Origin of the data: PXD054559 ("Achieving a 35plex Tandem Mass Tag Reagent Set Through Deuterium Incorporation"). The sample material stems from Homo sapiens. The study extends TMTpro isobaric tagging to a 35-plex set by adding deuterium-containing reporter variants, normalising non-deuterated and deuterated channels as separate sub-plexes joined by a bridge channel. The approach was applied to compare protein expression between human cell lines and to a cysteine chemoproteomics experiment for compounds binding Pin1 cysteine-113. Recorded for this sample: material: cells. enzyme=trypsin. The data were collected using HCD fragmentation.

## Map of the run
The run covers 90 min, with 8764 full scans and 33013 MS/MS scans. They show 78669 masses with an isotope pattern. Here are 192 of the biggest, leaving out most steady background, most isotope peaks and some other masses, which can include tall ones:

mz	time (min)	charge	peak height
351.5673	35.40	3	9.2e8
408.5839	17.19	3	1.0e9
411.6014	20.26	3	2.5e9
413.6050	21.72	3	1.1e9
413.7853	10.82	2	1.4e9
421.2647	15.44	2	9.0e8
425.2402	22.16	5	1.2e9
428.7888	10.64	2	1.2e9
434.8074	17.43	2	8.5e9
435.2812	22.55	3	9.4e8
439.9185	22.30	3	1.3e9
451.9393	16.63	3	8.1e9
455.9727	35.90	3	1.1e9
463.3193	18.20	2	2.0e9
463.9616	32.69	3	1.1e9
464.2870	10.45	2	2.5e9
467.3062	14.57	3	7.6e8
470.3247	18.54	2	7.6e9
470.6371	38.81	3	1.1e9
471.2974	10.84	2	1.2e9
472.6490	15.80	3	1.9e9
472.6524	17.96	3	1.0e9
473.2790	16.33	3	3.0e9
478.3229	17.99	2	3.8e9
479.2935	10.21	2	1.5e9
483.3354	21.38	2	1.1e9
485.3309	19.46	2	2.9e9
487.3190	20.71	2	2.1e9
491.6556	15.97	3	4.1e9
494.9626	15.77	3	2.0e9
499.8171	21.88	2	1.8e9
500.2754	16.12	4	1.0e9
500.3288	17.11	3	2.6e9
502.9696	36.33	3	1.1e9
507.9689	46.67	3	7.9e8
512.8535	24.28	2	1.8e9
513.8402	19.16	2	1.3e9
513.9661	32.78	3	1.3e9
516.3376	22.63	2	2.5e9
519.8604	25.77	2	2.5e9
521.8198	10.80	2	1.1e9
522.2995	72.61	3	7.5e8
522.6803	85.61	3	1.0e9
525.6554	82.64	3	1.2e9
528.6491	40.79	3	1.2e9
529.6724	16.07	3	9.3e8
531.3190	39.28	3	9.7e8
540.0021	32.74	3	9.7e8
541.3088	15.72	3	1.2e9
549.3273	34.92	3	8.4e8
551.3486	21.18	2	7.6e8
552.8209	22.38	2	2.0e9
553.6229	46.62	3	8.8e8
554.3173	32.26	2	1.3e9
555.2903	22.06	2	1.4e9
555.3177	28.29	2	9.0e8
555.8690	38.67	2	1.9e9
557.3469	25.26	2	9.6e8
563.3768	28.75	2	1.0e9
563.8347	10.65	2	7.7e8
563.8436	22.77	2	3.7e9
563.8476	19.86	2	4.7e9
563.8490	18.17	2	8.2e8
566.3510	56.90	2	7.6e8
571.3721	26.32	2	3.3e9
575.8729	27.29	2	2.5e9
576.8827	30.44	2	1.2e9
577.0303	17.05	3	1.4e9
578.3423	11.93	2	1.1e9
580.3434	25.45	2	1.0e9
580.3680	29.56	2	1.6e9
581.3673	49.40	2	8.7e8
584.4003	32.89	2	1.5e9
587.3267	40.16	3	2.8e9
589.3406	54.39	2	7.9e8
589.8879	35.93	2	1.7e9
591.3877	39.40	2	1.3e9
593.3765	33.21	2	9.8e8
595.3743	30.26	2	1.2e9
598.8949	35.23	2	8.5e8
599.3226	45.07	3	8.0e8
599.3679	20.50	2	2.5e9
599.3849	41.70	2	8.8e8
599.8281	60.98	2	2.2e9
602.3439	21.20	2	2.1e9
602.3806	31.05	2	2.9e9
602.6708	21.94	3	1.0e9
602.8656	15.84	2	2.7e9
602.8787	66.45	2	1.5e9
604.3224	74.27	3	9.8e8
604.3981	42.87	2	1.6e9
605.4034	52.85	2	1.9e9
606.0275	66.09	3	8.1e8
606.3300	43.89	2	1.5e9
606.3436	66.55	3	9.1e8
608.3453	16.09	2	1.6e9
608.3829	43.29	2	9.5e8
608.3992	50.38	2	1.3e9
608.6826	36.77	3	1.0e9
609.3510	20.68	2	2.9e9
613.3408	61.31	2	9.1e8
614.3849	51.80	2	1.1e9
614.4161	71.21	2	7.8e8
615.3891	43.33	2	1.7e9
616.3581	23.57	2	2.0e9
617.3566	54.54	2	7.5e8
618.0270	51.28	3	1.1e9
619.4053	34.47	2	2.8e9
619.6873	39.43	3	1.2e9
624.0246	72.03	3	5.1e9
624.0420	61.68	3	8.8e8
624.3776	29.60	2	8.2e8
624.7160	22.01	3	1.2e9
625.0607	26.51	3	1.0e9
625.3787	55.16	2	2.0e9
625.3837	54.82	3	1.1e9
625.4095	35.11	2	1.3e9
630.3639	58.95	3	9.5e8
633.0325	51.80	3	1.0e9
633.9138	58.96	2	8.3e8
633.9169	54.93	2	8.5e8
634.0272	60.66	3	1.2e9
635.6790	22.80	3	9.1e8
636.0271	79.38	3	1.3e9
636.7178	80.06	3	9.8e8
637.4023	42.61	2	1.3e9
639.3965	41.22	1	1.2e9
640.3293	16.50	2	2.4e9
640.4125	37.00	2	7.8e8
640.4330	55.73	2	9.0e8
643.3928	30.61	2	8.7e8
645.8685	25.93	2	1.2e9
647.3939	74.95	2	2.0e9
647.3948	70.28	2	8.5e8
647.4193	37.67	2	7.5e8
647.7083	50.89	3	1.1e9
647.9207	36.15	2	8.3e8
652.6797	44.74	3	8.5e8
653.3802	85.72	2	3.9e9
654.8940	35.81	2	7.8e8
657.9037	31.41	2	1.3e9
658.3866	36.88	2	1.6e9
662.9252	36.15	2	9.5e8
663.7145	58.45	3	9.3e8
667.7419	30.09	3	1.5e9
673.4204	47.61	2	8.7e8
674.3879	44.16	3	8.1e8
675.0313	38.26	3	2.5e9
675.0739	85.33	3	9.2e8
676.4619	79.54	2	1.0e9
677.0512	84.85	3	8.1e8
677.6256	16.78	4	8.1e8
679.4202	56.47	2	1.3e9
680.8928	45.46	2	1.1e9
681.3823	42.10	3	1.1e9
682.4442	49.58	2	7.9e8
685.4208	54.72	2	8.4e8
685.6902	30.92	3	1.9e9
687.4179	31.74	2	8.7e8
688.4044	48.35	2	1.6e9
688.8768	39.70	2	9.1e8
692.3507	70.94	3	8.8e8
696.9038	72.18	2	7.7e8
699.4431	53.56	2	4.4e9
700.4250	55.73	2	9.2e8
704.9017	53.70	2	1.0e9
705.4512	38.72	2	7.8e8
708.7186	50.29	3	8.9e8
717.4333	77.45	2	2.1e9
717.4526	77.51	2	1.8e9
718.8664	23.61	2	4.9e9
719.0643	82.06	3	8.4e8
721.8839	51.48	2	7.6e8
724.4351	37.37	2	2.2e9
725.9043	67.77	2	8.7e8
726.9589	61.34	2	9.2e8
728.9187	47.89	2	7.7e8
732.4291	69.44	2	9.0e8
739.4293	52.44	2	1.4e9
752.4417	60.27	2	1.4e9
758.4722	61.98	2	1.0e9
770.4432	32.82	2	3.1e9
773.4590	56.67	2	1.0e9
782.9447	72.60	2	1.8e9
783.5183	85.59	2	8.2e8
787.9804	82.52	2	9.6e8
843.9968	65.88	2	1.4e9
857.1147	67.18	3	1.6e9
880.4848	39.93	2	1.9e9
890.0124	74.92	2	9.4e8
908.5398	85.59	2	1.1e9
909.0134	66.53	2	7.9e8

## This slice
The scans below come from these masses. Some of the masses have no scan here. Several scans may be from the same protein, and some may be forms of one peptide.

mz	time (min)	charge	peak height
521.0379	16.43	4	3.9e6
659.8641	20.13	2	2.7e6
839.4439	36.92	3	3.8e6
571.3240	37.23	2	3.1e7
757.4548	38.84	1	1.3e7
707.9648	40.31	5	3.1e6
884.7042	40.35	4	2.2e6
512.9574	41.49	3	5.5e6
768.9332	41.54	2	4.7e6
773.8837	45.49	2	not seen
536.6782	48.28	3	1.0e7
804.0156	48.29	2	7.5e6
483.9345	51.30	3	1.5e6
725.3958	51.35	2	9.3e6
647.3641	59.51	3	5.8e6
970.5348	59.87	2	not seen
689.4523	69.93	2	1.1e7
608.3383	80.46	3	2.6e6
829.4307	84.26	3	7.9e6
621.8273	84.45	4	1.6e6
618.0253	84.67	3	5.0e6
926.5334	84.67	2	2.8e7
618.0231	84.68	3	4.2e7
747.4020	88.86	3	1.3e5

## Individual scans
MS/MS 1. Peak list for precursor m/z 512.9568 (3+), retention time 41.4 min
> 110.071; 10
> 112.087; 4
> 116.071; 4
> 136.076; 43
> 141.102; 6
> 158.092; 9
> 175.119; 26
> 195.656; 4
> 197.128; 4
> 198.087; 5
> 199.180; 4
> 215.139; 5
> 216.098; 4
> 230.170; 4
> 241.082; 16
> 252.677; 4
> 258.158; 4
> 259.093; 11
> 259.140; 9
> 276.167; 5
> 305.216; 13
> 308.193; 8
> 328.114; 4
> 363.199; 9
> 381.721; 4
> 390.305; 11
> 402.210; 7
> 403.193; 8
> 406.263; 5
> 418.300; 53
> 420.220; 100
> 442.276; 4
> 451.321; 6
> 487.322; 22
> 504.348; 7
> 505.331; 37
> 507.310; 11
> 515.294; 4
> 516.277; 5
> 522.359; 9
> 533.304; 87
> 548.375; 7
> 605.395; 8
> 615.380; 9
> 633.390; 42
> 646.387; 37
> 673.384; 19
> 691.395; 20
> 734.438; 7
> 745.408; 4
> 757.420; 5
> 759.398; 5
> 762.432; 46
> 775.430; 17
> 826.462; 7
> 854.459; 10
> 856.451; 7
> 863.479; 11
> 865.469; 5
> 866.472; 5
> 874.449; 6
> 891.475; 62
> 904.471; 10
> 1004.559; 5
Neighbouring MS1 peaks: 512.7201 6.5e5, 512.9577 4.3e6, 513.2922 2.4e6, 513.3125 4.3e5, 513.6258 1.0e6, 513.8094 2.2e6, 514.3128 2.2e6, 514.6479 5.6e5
Interpretation: (tmtpro)-LSQEEILGSTR, 99%
Protein: Kinesin light chain 4 (KLC4, Q9NSK0)
Annotated peaks: 112.087 imm(R-NH3) | 158.092 y1-NH3 | 175.119 y1 | 198.087 SQ-H2O internal | 216.098 SQ internal | 241.082 EE-H2O internal | 258.158 y2-H2O | 259.093 EE internal | 259.140 y2-NH3 | 276.167 y2 | 305.216 intact tag | 363.199 y3 | 390.305 a1 | 402.210 y4-H2O | 403.193 y4-NH3 | 418.300 b1 | 420.220 y4 | 487.322 b2-H2O | 505.331 b2 | 515.294 y5-H2O | 516.277 y5-NH3 | 533.304 y5 | 605.395 a3 | 615.380 b3-H2O | 633.390 b3 | 646.387 y6 | 734.438 a4 | 745.408 b4-NH3 | 757.420 y7-H2O | 762.432 b4 | 775.430 y7 | 863.479 a5 | 874.449 b5-NH3 | 891.475 b5 | 904.471 y8 | 1004.559 b6

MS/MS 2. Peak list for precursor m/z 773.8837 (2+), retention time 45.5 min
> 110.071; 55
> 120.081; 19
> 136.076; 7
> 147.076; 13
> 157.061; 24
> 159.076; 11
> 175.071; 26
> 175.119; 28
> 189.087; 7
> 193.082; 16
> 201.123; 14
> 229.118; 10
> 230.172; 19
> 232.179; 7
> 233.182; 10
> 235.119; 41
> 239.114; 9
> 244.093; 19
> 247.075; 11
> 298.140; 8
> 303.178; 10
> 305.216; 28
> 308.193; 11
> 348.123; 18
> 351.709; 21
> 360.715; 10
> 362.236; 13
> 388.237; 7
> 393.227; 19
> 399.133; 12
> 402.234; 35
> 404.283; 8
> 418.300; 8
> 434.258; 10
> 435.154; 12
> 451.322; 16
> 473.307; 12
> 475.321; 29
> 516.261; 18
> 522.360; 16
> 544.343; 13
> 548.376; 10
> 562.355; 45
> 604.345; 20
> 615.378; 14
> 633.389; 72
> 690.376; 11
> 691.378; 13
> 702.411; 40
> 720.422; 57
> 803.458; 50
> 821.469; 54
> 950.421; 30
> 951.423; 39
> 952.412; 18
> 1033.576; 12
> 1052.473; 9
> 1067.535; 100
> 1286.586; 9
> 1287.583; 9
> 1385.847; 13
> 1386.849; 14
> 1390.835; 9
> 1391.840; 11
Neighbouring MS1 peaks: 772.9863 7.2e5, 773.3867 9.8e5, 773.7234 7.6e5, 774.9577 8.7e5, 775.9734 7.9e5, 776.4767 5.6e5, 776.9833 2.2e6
Interpretation: (tmtpro)-GLSASTMDLSSSS, 99%
Protein: Kinesin light chain 4 (KLC4, Q9NSK0)
Annotated peaks: 175.071 y2-H2O | 193.082 y2 | 305.216 intact tag | 348.123 TMD internal | 362.236 b1 | 435.154 STMD internal | 475.321 b2 | 544.343 b3-H2O | 562.355 b3 | 615.378 b4-H2O | 633.389 b4 | 702.411 b5-H2O | 720.422 b5 | 803.458 b6-H2O | 821.469 b6 | 1067.535 b8

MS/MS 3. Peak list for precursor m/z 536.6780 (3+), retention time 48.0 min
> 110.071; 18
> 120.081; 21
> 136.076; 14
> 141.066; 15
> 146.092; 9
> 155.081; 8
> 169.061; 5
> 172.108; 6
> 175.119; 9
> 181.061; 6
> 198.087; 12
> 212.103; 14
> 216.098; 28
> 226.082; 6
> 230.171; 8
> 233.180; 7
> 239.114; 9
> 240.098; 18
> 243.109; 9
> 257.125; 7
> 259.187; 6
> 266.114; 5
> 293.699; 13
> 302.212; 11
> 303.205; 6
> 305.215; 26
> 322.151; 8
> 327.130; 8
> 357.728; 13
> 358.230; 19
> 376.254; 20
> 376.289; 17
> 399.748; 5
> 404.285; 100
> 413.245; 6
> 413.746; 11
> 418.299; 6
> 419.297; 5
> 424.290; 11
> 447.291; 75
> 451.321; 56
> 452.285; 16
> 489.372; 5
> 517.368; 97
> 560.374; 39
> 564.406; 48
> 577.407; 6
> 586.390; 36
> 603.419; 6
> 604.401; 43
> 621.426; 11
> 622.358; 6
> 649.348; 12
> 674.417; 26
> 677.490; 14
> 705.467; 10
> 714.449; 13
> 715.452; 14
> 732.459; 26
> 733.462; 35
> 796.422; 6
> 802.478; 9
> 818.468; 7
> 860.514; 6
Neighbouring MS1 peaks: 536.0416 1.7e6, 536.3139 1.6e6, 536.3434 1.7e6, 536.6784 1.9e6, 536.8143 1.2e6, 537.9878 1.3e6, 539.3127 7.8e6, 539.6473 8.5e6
Interpretation: (tmtpro)-AALNQQILK(tmtpro) via the M+1 peak, 99%
Protein: Rhophilin-2 (RHPN2, Q8IUC4)
Annotated peaks: 305.215 intact tag | 376.254 b1 | 419.297 a2 | 447.291 b2 | 451.321 y1 | 560.374 b3 | 564.406 y2 | 674.417 b4 | 677.490 y3 | 802.478 b5

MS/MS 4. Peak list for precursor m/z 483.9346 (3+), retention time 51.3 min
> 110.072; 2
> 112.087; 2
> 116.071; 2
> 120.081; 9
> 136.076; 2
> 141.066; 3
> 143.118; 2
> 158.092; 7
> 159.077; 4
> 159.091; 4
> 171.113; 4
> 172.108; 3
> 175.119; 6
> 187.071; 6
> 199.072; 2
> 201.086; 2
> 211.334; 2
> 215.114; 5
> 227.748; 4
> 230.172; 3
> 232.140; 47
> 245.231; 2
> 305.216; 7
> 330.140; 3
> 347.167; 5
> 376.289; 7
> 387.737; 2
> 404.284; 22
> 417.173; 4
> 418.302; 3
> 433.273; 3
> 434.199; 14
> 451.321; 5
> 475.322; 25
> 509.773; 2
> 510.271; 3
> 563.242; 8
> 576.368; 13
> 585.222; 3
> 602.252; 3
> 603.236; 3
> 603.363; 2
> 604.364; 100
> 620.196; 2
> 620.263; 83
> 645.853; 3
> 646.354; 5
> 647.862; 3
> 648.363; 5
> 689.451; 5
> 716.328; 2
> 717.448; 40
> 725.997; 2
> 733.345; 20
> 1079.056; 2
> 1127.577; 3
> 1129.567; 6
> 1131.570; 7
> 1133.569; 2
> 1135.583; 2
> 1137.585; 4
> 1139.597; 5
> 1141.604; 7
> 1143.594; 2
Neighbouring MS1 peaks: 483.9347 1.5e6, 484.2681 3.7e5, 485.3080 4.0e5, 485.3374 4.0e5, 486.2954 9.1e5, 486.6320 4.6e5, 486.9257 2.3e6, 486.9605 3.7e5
Interpretation: (tmtpro)-VAELLGESDGR, 99%
Protein: Kinesin light chain 4 (KLC4, Q9NSK0)
Annotated peaks: 112.087 imm(R-NH3) | 143.118 LG-CO internal | 158.092 y1-NH3 | 159.077 GE-CO internal | 171.113 LG internal | 175.119 y1 | 187.071 GE internal | 201.086 AE internal | 215.114 y2-NH3 | 232.140 y2 | 305.216 intact tag | 330.140 y3-NH3 | 347.167 y3 | 376.289 a1 | 404.284 b1 | 417.173 y4-NH3 | 434.199 y4 | 475.322 b2 | 563.242 y5 | 576.368 a3 | 602.252 y6-H2O | 603.236 y6-NH3 | 604.364 b3 | 620.263 y6 | 689.451 a4 | 716.328 y7-NH3 | 717.448 b4 | 733.345 y7

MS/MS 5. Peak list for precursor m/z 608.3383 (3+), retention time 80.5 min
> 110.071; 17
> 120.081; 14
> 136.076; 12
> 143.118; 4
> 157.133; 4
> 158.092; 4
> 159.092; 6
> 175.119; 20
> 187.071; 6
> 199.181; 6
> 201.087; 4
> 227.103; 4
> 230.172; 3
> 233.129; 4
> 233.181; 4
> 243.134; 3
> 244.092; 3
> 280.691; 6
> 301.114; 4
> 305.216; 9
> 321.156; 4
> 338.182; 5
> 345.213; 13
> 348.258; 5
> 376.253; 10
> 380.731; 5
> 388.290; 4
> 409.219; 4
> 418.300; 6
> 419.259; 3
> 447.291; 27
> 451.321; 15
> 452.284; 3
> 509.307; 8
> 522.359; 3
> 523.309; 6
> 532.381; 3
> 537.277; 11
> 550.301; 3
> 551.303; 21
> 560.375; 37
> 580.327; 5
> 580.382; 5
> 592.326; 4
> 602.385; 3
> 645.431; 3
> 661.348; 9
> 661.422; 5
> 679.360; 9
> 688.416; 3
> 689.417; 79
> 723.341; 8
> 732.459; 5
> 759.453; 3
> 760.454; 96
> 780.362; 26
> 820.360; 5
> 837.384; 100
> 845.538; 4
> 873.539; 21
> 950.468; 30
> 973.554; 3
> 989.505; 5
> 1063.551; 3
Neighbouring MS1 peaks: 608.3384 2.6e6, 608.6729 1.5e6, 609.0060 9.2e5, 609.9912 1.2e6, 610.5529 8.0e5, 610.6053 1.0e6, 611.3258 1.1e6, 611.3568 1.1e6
Interpretation: (tmtpro)-AALEALLGGGEQAYR, 99%
Protein: Protein FAM83F (FAM83F, Q8NEG4)
Annotated peaks: 136.076 imm(Y) | 158.092 y1-NH3 | 175.119 y1 | 187.071 GE internal | 201.087 EA internal | 243.134 LE internal | 244.092 GGE internal | 301.114 GGGE internal | 305.216 intact tag | 321.156 y2-NH3 | 338.182 y2 | 348.258 a1 | 376.253 b1 | 409.219 y3 | 447.291 b2 | 532.381 a3 | 537.277 y4 | 560.375 b3 | 661.422 a4 | 689.417 b4 | 723.341 y6 | 732.459 a5 | 760.454 b5 | 780.362 y7 | 820.360 y8-NH3 | 837.384 y8 | 845.538 a6 | 873.539 b6 | 950.468 y9 | 1063.551 y10

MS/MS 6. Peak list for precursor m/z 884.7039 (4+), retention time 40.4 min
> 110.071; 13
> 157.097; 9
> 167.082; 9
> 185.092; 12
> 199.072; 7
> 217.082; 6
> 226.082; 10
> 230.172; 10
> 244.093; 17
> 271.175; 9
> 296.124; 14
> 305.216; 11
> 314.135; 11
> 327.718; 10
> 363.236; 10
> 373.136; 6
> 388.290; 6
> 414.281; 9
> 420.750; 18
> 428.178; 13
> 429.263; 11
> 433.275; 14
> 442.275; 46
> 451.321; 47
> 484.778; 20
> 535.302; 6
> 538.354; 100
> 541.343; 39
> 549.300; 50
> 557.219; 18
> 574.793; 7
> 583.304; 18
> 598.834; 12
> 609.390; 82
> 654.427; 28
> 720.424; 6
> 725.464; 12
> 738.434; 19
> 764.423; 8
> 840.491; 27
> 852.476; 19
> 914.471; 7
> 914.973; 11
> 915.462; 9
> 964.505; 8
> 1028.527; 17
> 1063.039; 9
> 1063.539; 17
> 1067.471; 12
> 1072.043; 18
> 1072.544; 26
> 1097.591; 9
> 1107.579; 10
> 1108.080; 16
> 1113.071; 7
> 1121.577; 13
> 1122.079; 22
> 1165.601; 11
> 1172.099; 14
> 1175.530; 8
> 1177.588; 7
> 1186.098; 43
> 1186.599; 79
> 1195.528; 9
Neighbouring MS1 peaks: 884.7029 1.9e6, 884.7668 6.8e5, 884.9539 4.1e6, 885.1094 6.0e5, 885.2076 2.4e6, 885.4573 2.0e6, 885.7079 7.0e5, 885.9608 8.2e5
Interpretation: (tmtpro)-HVIADQEVMETNRVESVEPSENEASK(tmtpro), 99%
Protein: Pinin (PNN, Q9H307)
Annotated peaks: 110.071 imm(H) | 157.097 PS-CO internal | 167.082 PS-H2O internal | 185.092 PS internal | 199.072 ES-H2O internal | 217.082 ES internal | 244.093 DQ internal | 271.175 b2++ | 296.124 EPS-H2O internal | 305.216 intact tag | 314.135 EPS internal | 327.718 b3++ | 363.236 b4++ | 373.136 DQE internal | 414.281 a1 | 420.750 b5++ | 428.178 PSEN internal | 442.275 b1 | 451.321 y1 | 484.778 b6++ | 538.354 y2 | 541.343 b2 | 549.300 b7++ | 557.219 PSENE internal | 574.793 y8-NH3++ | 583.304 y8++ | 598.834 b8++ | 609.390 y3 | 654.427 b3 | 720.424 y4-H2O | 725.464 b4 | 738.434 y4 | 840.491 b5 | 852.476 y5 | 914.471 b13++ | 914.973 b13++ M+1 | 1028.527 b15++ | 1063.039 b16-H2O++ | 1063.539 b16-NH3++ | 1072.043 b16++ | 1072.544 b16++ M+1 | 1097.591 b7 | 1113.071 b17-NH3++ | 1121.577 b17++ | 1122.079 b17++ M+1 | 1165.601 y8 | 1177.588 b18-NH3++ | 1186.098 b18++ | 1186.599 b18++ M+1

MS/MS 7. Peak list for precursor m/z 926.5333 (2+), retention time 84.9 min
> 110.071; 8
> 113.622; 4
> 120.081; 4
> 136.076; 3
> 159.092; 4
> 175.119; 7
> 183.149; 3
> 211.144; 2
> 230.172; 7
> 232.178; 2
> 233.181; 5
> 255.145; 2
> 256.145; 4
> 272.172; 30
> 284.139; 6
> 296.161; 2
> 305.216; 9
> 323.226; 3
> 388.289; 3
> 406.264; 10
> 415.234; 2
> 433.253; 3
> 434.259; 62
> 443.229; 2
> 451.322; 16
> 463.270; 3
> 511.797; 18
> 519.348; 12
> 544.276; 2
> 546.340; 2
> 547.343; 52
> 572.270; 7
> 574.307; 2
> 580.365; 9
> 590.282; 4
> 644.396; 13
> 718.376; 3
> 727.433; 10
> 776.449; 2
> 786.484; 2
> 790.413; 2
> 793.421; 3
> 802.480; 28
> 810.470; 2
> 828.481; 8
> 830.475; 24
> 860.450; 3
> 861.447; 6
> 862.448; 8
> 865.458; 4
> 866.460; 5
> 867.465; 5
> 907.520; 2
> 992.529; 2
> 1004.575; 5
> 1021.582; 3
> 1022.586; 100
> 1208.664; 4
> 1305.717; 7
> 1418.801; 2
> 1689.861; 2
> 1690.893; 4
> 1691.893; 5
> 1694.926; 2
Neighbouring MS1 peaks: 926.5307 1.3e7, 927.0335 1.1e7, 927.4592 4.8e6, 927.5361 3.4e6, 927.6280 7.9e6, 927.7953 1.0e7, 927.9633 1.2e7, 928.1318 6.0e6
Interpretation: (tmtpro)-ELPWPPTFEK(tmtpro), 99%
Protein: Dipeptidyl peptidase 3 (DPP3, Q9NY33)
Annotated peaks: 120.081 imm(F) | 159.092 imm(W) | 183.149 LP-CO internal | 211.144 LP internal | 256.145 PW-CO internal | 284.139 PW internal | 296.161 PPT internal | 305.216 intact tag | 406.264 a1 | 434.259 b1 | 443.229 PPTF internal | 451.322 y1 | 463.270 y5++ | 511.797 y6++ | 519.348 a2 | 547.343 b2 | 572.270 PPTFE internal | 580.365 y2 | 644.396 b3 | 727.433 y3 | 802.480 a4 | 810.470 y4-H2O | 828.481 y4 | 830.475 b4 | 907.520 y5-H2O | 1004.575 y6-H2O | 1022.586 y6 | 1208.664 y7 | 1305.717 y8 | 1418.801 y9

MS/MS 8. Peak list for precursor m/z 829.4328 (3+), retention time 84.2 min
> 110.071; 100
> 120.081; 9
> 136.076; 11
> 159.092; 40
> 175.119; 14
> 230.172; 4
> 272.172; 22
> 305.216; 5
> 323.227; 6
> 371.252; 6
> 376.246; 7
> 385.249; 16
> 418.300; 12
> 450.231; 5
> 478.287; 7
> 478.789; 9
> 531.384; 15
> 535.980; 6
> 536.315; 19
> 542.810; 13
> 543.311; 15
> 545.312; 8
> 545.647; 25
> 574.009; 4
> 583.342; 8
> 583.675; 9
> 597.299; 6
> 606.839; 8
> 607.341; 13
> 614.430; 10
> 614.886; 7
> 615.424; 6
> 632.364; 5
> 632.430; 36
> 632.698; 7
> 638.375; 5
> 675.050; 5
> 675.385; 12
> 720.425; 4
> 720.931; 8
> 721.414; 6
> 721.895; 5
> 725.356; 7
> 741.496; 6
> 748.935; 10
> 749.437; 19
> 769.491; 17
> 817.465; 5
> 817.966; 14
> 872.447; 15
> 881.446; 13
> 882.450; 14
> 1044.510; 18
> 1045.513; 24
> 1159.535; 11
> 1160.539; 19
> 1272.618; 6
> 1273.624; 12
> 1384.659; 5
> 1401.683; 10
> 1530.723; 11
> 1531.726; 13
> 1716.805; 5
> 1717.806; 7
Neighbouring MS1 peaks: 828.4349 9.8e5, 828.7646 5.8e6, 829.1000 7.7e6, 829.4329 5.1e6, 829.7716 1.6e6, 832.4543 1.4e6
Interpretation: (tmtpro)-LLTHWEQ(deam)LDYGVQFTSSR via the M+1 peak, 60%; (tmtpro)-LLTHWEQLDYGVQFTSSR via the M+2 peak, 30%
Protein: ORM1-like protein 1 (ORMDL1, Q9P0S3)
Annotated peaks for the first candidate: 110.071 imm(H) | 120.081 imm(F) | 136.076 imm(Y) | 159.092 imm(W) | 175.119 y1 | 305.216 intact tag | 376.246 b4-H2O++ | 385.249 b4++ | 418.300 b1 | 450.231 y4 | 478.287 b5++ | 478.789 b5++ M+1 | 531.384 b2 | 542.810 b6++ | 543.311 b6++ M+1 | 597.299 y5 | 607.341 b7++ | 614.430 b3-H2O | 632.430 b3 | 725.356 y6 | 741.496 a4 | 769.491 b4 | 872.447 b12-NH3++ | 881.446 y8 | 882.450 y8 M+1 | 1044.510 y9 | 1045.513 y9 M+1 | 1159.535 y10 | 1160.539 y10 M+1 | 1272.618 y11 | 1273.624 y11 M+1 | 1384.659 y12-NH3 | 1401.683 y12 | 1530.723 y13 | 1531.726 y13 M+1 | 1716.805 y14 | 1717.806 y14 M+1

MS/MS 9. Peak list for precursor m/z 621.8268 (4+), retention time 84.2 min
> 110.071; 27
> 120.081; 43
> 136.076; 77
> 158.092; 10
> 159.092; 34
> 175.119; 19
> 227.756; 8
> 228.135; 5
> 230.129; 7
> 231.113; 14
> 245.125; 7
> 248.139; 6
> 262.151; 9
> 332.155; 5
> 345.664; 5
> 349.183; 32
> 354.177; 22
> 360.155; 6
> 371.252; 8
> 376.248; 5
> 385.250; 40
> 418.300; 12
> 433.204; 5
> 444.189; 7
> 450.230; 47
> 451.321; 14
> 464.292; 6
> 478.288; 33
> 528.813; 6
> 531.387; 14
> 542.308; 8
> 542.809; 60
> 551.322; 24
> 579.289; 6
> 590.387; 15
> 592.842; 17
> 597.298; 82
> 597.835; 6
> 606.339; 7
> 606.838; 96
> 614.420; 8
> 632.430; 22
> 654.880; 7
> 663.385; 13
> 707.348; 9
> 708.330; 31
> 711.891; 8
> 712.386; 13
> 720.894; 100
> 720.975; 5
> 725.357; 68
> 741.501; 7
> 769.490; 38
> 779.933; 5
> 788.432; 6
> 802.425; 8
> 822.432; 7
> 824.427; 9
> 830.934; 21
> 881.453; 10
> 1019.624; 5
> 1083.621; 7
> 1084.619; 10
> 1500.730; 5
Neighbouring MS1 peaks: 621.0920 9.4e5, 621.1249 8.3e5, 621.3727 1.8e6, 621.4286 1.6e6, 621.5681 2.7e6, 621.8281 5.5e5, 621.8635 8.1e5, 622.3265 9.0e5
Interpretation: (tmtpro)-LLTHWEQLDYGVQFTSSR, 99%
Protein: ORM1-like protein 1 (ORMDL1, Q9P0S3)
Annotated peaks: 110.071 imm(H) | 120.081 imm(F) | 136.076 imm(Y) | 158.092 y1-NH3 | 159.092 imm(W) | 175.119 y1 | 228.135 VQ internal | 245.125 y2-NH3 | 262.151 y2 | 332.155 y3-NH3 | 349.183 y3 | 354.177 y6-H2O++ | 385.250 b4++ | 418.300 b1 | 433.204 y4-NH3 | 444.189 WEQ internal | 450.230 y4 | 478.288 b5++ | 531.387 b2 | 542.809 b6++ | 579.289 y5-H2O | 597.298 y5 | 597.835 b7-H2O++ | 606.838 b7++ | 614.420 b3-H2O | 632.430 b3 | 663.385 b8++ | 707.348 y6-H2O | 708.330 y6-NH3 | 711.891 b9-H2O++ | 712.386 b9-NH3++ | 720.894 b9++ | 725.357 y6 | 769.490 b4 | 802.425 b10++ | 824.427 y7 | 830.934 b11++ | 881.453 y8 | 1084.619 b6

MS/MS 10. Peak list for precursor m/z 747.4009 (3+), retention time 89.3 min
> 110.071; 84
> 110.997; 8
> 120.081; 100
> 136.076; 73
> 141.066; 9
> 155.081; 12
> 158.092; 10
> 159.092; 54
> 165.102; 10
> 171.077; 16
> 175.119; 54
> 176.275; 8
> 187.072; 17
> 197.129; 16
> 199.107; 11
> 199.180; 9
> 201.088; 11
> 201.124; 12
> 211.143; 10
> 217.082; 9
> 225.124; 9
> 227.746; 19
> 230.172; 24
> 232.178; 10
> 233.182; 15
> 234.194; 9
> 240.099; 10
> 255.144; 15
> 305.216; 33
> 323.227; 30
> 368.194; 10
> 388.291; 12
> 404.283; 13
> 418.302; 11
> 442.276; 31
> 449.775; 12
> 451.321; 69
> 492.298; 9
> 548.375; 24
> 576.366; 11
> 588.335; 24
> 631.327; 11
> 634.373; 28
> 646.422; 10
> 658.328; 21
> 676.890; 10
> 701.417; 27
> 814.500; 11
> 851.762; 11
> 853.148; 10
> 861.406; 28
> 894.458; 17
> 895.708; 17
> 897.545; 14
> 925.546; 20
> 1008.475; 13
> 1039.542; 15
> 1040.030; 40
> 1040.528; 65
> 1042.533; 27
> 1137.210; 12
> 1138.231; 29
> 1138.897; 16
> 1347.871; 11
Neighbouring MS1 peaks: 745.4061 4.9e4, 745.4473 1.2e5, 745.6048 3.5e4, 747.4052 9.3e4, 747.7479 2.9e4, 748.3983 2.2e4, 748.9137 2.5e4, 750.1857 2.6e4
Interpretation: no confident match

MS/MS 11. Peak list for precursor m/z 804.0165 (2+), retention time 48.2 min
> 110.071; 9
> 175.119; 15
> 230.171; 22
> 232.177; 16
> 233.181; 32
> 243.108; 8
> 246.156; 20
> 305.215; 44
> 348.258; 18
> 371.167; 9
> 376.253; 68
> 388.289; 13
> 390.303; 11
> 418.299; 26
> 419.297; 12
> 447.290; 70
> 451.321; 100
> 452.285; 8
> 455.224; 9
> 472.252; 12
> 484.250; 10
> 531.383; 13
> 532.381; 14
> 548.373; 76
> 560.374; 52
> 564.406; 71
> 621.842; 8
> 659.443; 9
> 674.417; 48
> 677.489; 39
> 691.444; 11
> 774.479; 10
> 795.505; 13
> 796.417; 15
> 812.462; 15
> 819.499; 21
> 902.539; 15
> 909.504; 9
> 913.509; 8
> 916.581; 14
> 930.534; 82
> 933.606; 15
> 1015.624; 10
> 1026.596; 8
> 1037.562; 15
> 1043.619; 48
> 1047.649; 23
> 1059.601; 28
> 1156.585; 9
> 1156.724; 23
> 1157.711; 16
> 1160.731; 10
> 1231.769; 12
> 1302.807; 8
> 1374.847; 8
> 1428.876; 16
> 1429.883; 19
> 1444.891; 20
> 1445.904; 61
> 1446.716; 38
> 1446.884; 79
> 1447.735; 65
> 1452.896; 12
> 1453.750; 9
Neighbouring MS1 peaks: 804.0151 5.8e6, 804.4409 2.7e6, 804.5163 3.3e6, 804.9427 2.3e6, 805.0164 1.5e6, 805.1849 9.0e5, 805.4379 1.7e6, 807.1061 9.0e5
Interpretation: (tmtpro)-AALNQQILK(tmtpro), 90%
Protein: Rhophilin-2 (RHPN2, Q8IUC4)
Annotated peaks: 243.108 NQ internal | 305.215 intact tag | 348.258 a1 | 371.167 NQQ internal | 376.253 b1 | 419.297 a2 | 447.290 b2 | 451.321 y1 | 484.250 LNQQ internal | 532.381 a3 | 560.374 b3 | 564.406 y2 | 674.417 b4 | 677.489 y3 | 795.505 prec-NH3++ | 902.539 a6 | 913.509 b6-NH3 | 916.581 y5-NH3 | 930.534 b6 | 933.606 y5 | 1015.624 a7 | 1026.596 b7-NH3 | 1043.619 b7 | 1047.649 y6 | 1160.731 y7 | 1231.769 y8

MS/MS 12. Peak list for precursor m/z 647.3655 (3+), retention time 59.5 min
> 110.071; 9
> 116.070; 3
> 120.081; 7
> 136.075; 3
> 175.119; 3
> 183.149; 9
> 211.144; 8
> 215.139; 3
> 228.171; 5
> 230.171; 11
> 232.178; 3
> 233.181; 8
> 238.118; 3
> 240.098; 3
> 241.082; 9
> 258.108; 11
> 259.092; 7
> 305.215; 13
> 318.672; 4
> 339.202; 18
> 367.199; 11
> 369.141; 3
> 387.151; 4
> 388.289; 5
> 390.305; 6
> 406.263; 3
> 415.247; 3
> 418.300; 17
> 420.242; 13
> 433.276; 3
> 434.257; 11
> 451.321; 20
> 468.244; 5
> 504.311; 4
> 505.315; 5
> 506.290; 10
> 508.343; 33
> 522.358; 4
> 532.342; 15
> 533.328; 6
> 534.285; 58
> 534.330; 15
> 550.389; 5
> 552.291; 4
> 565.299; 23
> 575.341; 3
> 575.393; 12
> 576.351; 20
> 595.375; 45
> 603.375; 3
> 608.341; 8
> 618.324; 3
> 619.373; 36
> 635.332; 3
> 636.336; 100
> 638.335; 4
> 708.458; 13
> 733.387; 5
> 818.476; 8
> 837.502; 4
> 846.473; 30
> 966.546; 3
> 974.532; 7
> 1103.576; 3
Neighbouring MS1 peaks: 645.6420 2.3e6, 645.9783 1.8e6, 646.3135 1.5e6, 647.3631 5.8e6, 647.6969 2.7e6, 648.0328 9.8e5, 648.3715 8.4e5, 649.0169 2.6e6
Interpretation: (tmtpro)-EMAPLQEELSGK(tmtpro), 90%
Protein: FYVE and coiled-coil domain-containing protein 1 (FYCO1, Q9BQS8)
Annotated peaks: 183.149 PL-CO internal | 211.144 PL internal | 240.098 QE-H2O internal | 241.082 EE-H2O internal | 258.108 QE internal | 259.092 EE internal | 305.215 intact tag | 339.202 PLQ internal | 369.141 QEE-H2O internal | 387.151 QEE internal | 406.263 a1 | 434.257 b1 | 451.321 y1 | 468.244 PLQE internal | 508.343 y2 | 565.299 b2 | 595.375 y3 | 608.341 a3 | 618.324 b3-H2O | 636.336 b3 | 708.458 y4 | 733.387 b4 | 818.476 a5 | 837.502 y5 | 846.473 b5 | 966.546 y6 | 974.532 b6 | 1103.576 b7

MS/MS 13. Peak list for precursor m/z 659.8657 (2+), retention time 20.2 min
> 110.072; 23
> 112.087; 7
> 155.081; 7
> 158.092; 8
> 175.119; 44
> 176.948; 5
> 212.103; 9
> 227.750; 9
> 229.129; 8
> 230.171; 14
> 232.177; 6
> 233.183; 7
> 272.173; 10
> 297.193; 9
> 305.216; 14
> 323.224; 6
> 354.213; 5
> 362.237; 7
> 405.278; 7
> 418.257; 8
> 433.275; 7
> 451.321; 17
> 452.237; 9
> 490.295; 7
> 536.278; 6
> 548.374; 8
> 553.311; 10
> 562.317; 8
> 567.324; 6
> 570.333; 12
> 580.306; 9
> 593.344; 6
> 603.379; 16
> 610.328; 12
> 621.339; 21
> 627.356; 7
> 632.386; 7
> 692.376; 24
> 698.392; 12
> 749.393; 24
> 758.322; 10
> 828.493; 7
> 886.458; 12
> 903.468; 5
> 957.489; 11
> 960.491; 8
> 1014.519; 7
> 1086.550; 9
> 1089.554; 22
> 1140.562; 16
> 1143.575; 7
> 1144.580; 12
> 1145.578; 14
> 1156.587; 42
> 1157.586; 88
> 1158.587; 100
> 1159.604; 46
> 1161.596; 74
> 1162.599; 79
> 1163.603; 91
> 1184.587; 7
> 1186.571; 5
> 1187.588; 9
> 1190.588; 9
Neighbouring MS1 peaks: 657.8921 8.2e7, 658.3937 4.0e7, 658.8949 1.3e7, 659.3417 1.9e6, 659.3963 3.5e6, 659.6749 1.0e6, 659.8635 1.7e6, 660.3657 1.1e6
Interpretation: (tmtpro)-GAGMAGPGGLAR, 99%
Protein: ETS domain-containing protein Elk-1 (ELK1, P19419)
Annotated peaks: 112.087 imm(R-NH3) | 158.092 y1-NH3 | 175.119 y1 | 212.103 GPG internal | 229.129 y2-NH3 | 305.216 intact tag | 362.237 b1 | 405.278 a2 | 433.275 b2 | 490.295 b3 | 553.311 y6-NH3 | 570.333 y6 | 593.344 a4 | 610.328 y7-NH3 | 621.339 b4 | 627.356 y7 | 692.376 b5 | 698.392 y8 | 749.393 b6 | 886.458 y10 | 903.468 b8 | 957.489 y11 | 960.491 b9

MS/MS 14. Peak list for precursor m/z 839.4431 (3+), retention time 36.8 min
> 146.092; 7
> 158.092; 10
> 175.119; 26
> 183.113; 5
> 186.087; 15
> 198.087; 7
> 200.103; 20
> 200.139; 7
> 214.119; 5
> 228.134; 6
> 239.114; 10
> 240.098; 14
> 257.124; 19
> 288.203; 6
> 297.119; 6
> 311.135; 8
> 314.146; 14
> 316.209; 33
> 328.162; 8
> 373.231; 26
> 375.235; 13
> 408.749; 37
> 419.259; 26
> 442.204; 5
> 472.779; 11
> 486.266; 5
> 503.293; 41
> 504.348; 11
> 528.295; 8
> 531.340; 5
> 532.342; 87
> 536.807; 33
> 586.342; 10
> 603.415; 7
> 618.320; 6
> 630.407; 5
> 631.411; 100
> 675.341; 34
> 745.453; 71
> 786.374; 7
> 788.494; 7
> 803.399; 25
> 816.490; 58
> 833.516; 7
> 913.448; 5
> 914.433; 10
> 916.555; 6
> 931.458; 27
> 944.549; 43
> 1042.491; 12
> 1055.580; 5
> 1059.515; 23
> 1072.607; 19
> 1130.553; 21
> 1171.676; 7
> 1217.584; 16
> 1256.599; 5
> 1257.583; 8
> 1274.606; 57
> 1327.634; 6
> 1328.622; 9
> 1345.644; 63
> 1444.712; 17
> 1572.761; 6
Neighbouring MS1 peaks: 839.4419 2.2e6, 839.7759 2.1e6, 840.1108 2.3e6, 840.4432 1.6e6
Interpretation: (tmtpro)-NLVNAQQVAGSAQQQGDQSIR, 99%
Protein: Terminal uridylyltransferase 4 (TUT4, Q5TAX3)
Annotated peaks: 158.092 y1-NH3 | 175.119 y1 | 186.087 NA internal | 200.103 AQ internal | 200.139 QV-CO internal | 214.119 VN internal | 228.134 QV internal | 257.124 QQ internal | 288.203 y2 | 314.146 NAQ internal | 328.162 AQQ internal | 375.235 y3 | 419.259 b1 | 442.204 NAQQ internal | 486.266 y4-NH3 | 503.293 y4 | 504.348 a2 | 532.342 b2 | 603.415 a3 | 618.320 y5 | 631.411 b3 | 675.341 y6 | 745.453 b4 | 786.374 y7-NH3 | 788.494 a5 | 803.399 y7 | 816.490 b5 | 913.448 y8-H2O | 914.433 y8-NH3 | 916.555 a6 | 931.458 y8 | 944.549 b6 | 1042.491 y9-NH3 | 1055.580 b7-NH3 | 1059.515 y9 | 1072.607 b7 | 1130.553 y10 | 1171.676 b8 | 1217.584 y11 | 1256.599 y12-H2O | 1257.583 y12-NH3 | 1274.606 y12 | 1327.634 y13-H2O | 1328.622 y13-NH3 | 1345.644 y13 | 1444.712 y14 | 1572.761 y15

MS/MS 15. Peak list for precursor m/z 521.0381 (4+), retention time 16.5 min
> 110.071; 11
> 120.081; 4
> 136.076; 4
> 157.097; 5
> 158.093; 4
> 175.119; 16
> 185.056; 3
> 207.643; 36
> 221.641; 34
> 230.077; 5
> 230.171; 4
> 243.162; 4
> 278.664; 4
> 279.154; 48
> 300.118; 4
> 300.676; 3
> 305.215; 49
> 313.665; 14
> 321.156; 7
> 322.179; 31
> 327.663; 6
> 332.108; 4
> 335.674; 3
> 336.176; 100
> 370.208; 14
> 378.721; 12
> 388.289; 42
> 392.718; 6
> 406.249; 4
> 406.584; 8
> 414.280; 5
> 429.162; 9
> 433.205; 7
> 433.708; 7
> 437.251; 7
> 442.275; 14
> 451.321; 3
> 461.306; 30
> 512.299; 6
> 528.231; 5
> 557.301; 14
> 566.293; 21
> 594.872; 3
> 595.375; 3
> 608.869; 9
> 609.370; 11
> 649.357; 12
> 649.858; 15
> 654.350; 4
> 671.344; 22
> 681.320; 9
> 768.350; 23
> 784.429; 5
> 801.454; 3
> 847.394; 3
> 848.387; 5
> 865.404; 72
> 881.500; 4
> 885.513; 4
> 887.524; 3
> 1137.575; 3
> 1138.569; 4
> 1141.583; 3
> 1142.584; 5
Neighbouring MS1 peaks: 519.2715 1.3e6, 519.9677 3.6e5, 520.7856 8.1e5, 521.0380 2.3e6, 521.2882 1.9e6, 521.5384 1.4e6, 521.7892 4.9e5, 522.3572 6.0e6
Interpretation: (tmtpro)-HDNIK(tmtpro)PSDEVYR, 99%
Protein: Pre-mRNA-processing factor 39 (PRPF39, Q86UA1)
Annotated peaks: 110.071 imm(H) | 136.076 imm(Y) | 158.093 y1-NH3 | 175.119 y1 | 221.641 b1++ | 230.077 DN internal | 279.154 b2++ | 300.118 PSD internal | 305.215 intact tag | 321.156 y2-NH3 | 327.663 b3-NH3++ | 332.108 SDE internal | 336.176 b3++ | 392.718 b4++ | 406.249 b5+++ | 414.280 a1 | 429.162 PSDE internal | 433.205 y7++ | 433.708 y7++ M+1 | 437.251 y3 | 442.275 b1 | 528.231 PSDEV internal | 557.301 b2 | 566.293 y4 | 608.869 b5++ | 609.370 b5++ M+1 | 649.357 y8++ | 649.858 y8++ M+1 | 671.344 b3 | 681.320 y5 | 768.350 y6 | 784.429 b4 | 847.394 y7-H2O | 848.387 y7-NH3 | 865.404 y7

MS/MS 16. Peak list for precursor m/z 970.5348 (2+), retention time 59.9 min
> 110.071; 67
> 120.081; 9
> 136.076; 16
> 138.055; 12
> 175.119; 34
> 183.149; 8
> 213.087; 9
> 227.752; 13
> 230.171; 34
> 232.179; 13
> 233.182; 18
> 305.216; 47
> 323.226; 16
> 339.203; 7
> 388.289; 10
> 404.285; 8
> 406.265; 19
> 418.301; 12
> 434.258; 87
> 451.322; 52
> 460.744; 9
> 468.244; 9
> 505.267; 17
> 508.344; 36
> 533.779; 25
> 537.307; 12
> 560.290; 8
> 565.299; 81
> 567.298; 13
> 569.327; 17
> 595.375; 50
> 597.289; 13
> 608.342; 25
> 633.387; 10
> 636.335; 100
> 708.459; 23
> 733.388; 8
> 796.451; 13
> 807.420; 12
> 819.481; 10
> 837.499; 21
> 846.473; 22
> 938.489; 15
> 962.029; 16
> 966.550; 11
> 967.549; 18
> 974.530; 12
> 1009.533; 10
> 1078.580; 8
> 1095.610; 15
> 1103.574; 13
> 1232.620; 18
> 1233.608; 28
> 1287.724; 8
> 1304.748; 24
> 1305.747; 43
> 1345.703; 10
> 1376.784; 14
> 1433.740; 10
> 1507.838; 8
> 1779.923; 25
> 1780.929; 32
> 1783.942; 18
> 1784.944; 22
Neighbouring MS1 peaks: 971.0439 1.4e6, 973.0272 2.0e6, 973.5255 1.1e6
The same neutral mass as scan 12, in a different charge state and at about the same time. Recurring here: scan 12's b6, b7, y1, y2, y3, y4, y5 and y6.
Interpretation: (tmtpro)-EMAPLQEELSGK(tmtpro), 99%
Protein: FYVE and coiled-coil domain-containing protein 1 (FYCO1, Q9BQS8)
Annotated peaks: 305.216 intact tag | 339.203 PLQ internal | 406.265 a1 | 434.258 b1 | 451.322 y1 | 468.244 PLQE internal | 508.344 y2 | 537.307 a2 | 565.299 b2 | 595.375 y3 | 597.289 PLQEE internal | 608.342 a3 | 636.335 b3 | 708.459 y4 | 733.388 b4 | 837.499 y5 | 846.473 b5 | 962.029 prec-NH3++ | 966.550 y6 | 974.530 b6 | 1103.574 b7 | 1232.620 b8 | 1287.724 y9-NH3 | 1304.748 y9 | 1345.703 b9

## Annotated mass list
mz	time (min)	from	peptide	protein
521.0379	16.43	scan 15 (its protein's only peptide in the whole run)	(tmtpro)-HDNIK(tmtpro)PSDEVYR	PRPF39 (rests on one peptide)
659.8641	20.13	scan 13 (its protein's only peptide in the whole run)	(tmtpro)-GAGMAGPGGLAR	ELK1 (rests on one peptide)
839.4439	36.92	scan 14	(tmtpro)-NLVNAQQVAGSAQQQGDQSIR	TUT4
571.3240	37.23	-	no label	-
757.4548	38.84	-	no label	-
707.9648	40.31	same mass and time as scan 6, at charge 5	(tmtpro)-HVIADQEVMETNRVESVEPSENEASK(tmtpro)	PNN
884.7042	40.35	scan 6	(tmtpro)-HVIADQEVMETNRVESVEPSENEASK(tmtpro)	PNN
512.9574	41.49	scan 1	(tmtpro)-LSQEEILGSTR	KLC4
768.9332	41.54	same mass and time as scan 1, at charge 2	(tmtpro)-LSQEEILGSTR	KLC4
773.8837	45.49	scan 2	(tmtpro)-GLSASTMDLSSSS	KLC4
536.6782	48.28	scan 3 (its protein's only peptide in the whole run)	(tmtpro)-AALNQQILK(tmtpro) via the M+1 peak	RHPN2 (rests on one peptide)
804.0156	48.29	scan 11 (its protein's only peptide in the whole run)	(tmtpro)-AALNQQILK(tmtpro)	RHPN2 (rests on one peptide)
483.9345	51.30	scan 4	(tmtpro)-VAELLGESDGR	KLC4
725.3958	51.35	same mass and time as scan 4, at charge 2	(tmtpro)-VAELLGESDGR	KLC4
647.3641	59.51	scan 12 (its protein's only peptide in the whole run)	(tmtpro)-EMAPLQEELSGK(tmtpro)	FYCO1 (rests on one peptide)
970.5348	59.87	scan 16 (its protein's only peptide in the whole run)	(tmtpro)-EMAPLQEELSGK(tmtpro)	FYCO1 (rests on one peptide)
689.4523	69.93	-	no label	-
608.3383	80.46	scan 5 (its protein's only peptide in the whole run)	(tmtpro)-AALEALLGGGEQAYR	FAM83F (rests on one peptide)
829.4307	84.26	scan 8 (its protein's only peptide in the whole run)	(tmtpro)-LLTHWEQ(deam)LDYGVQFTSSR via the M+1 peak (uncertain)	ORMDL1 (rests on one peptide)
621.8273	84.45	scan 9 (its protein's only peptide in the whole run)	(tmtpro)-LLTHWEQLDYGVQFTSSR	ORMDL1 (rests on one peptide)
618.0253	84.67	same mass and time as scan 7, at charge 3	(tmtpro)-ELPWPPTFEK(tmtpro)	DPP3
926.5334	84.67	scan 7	(tmtpro)-ELPWPPTFEK(tmtpro)	DPP3
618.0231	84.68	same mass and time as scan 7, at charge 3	(tmtpro)-ELPWPPTFEK(tmtpro)	DPP3
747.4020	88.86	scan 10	no label	-

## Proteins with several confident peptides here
- Scans 1, 2 and 4: 3 peptides of Kinesin light chain 4 (KLC4, Q9NSK0). These scans cover residues 17-27, 506-516 and 607-619 of its 619 residues.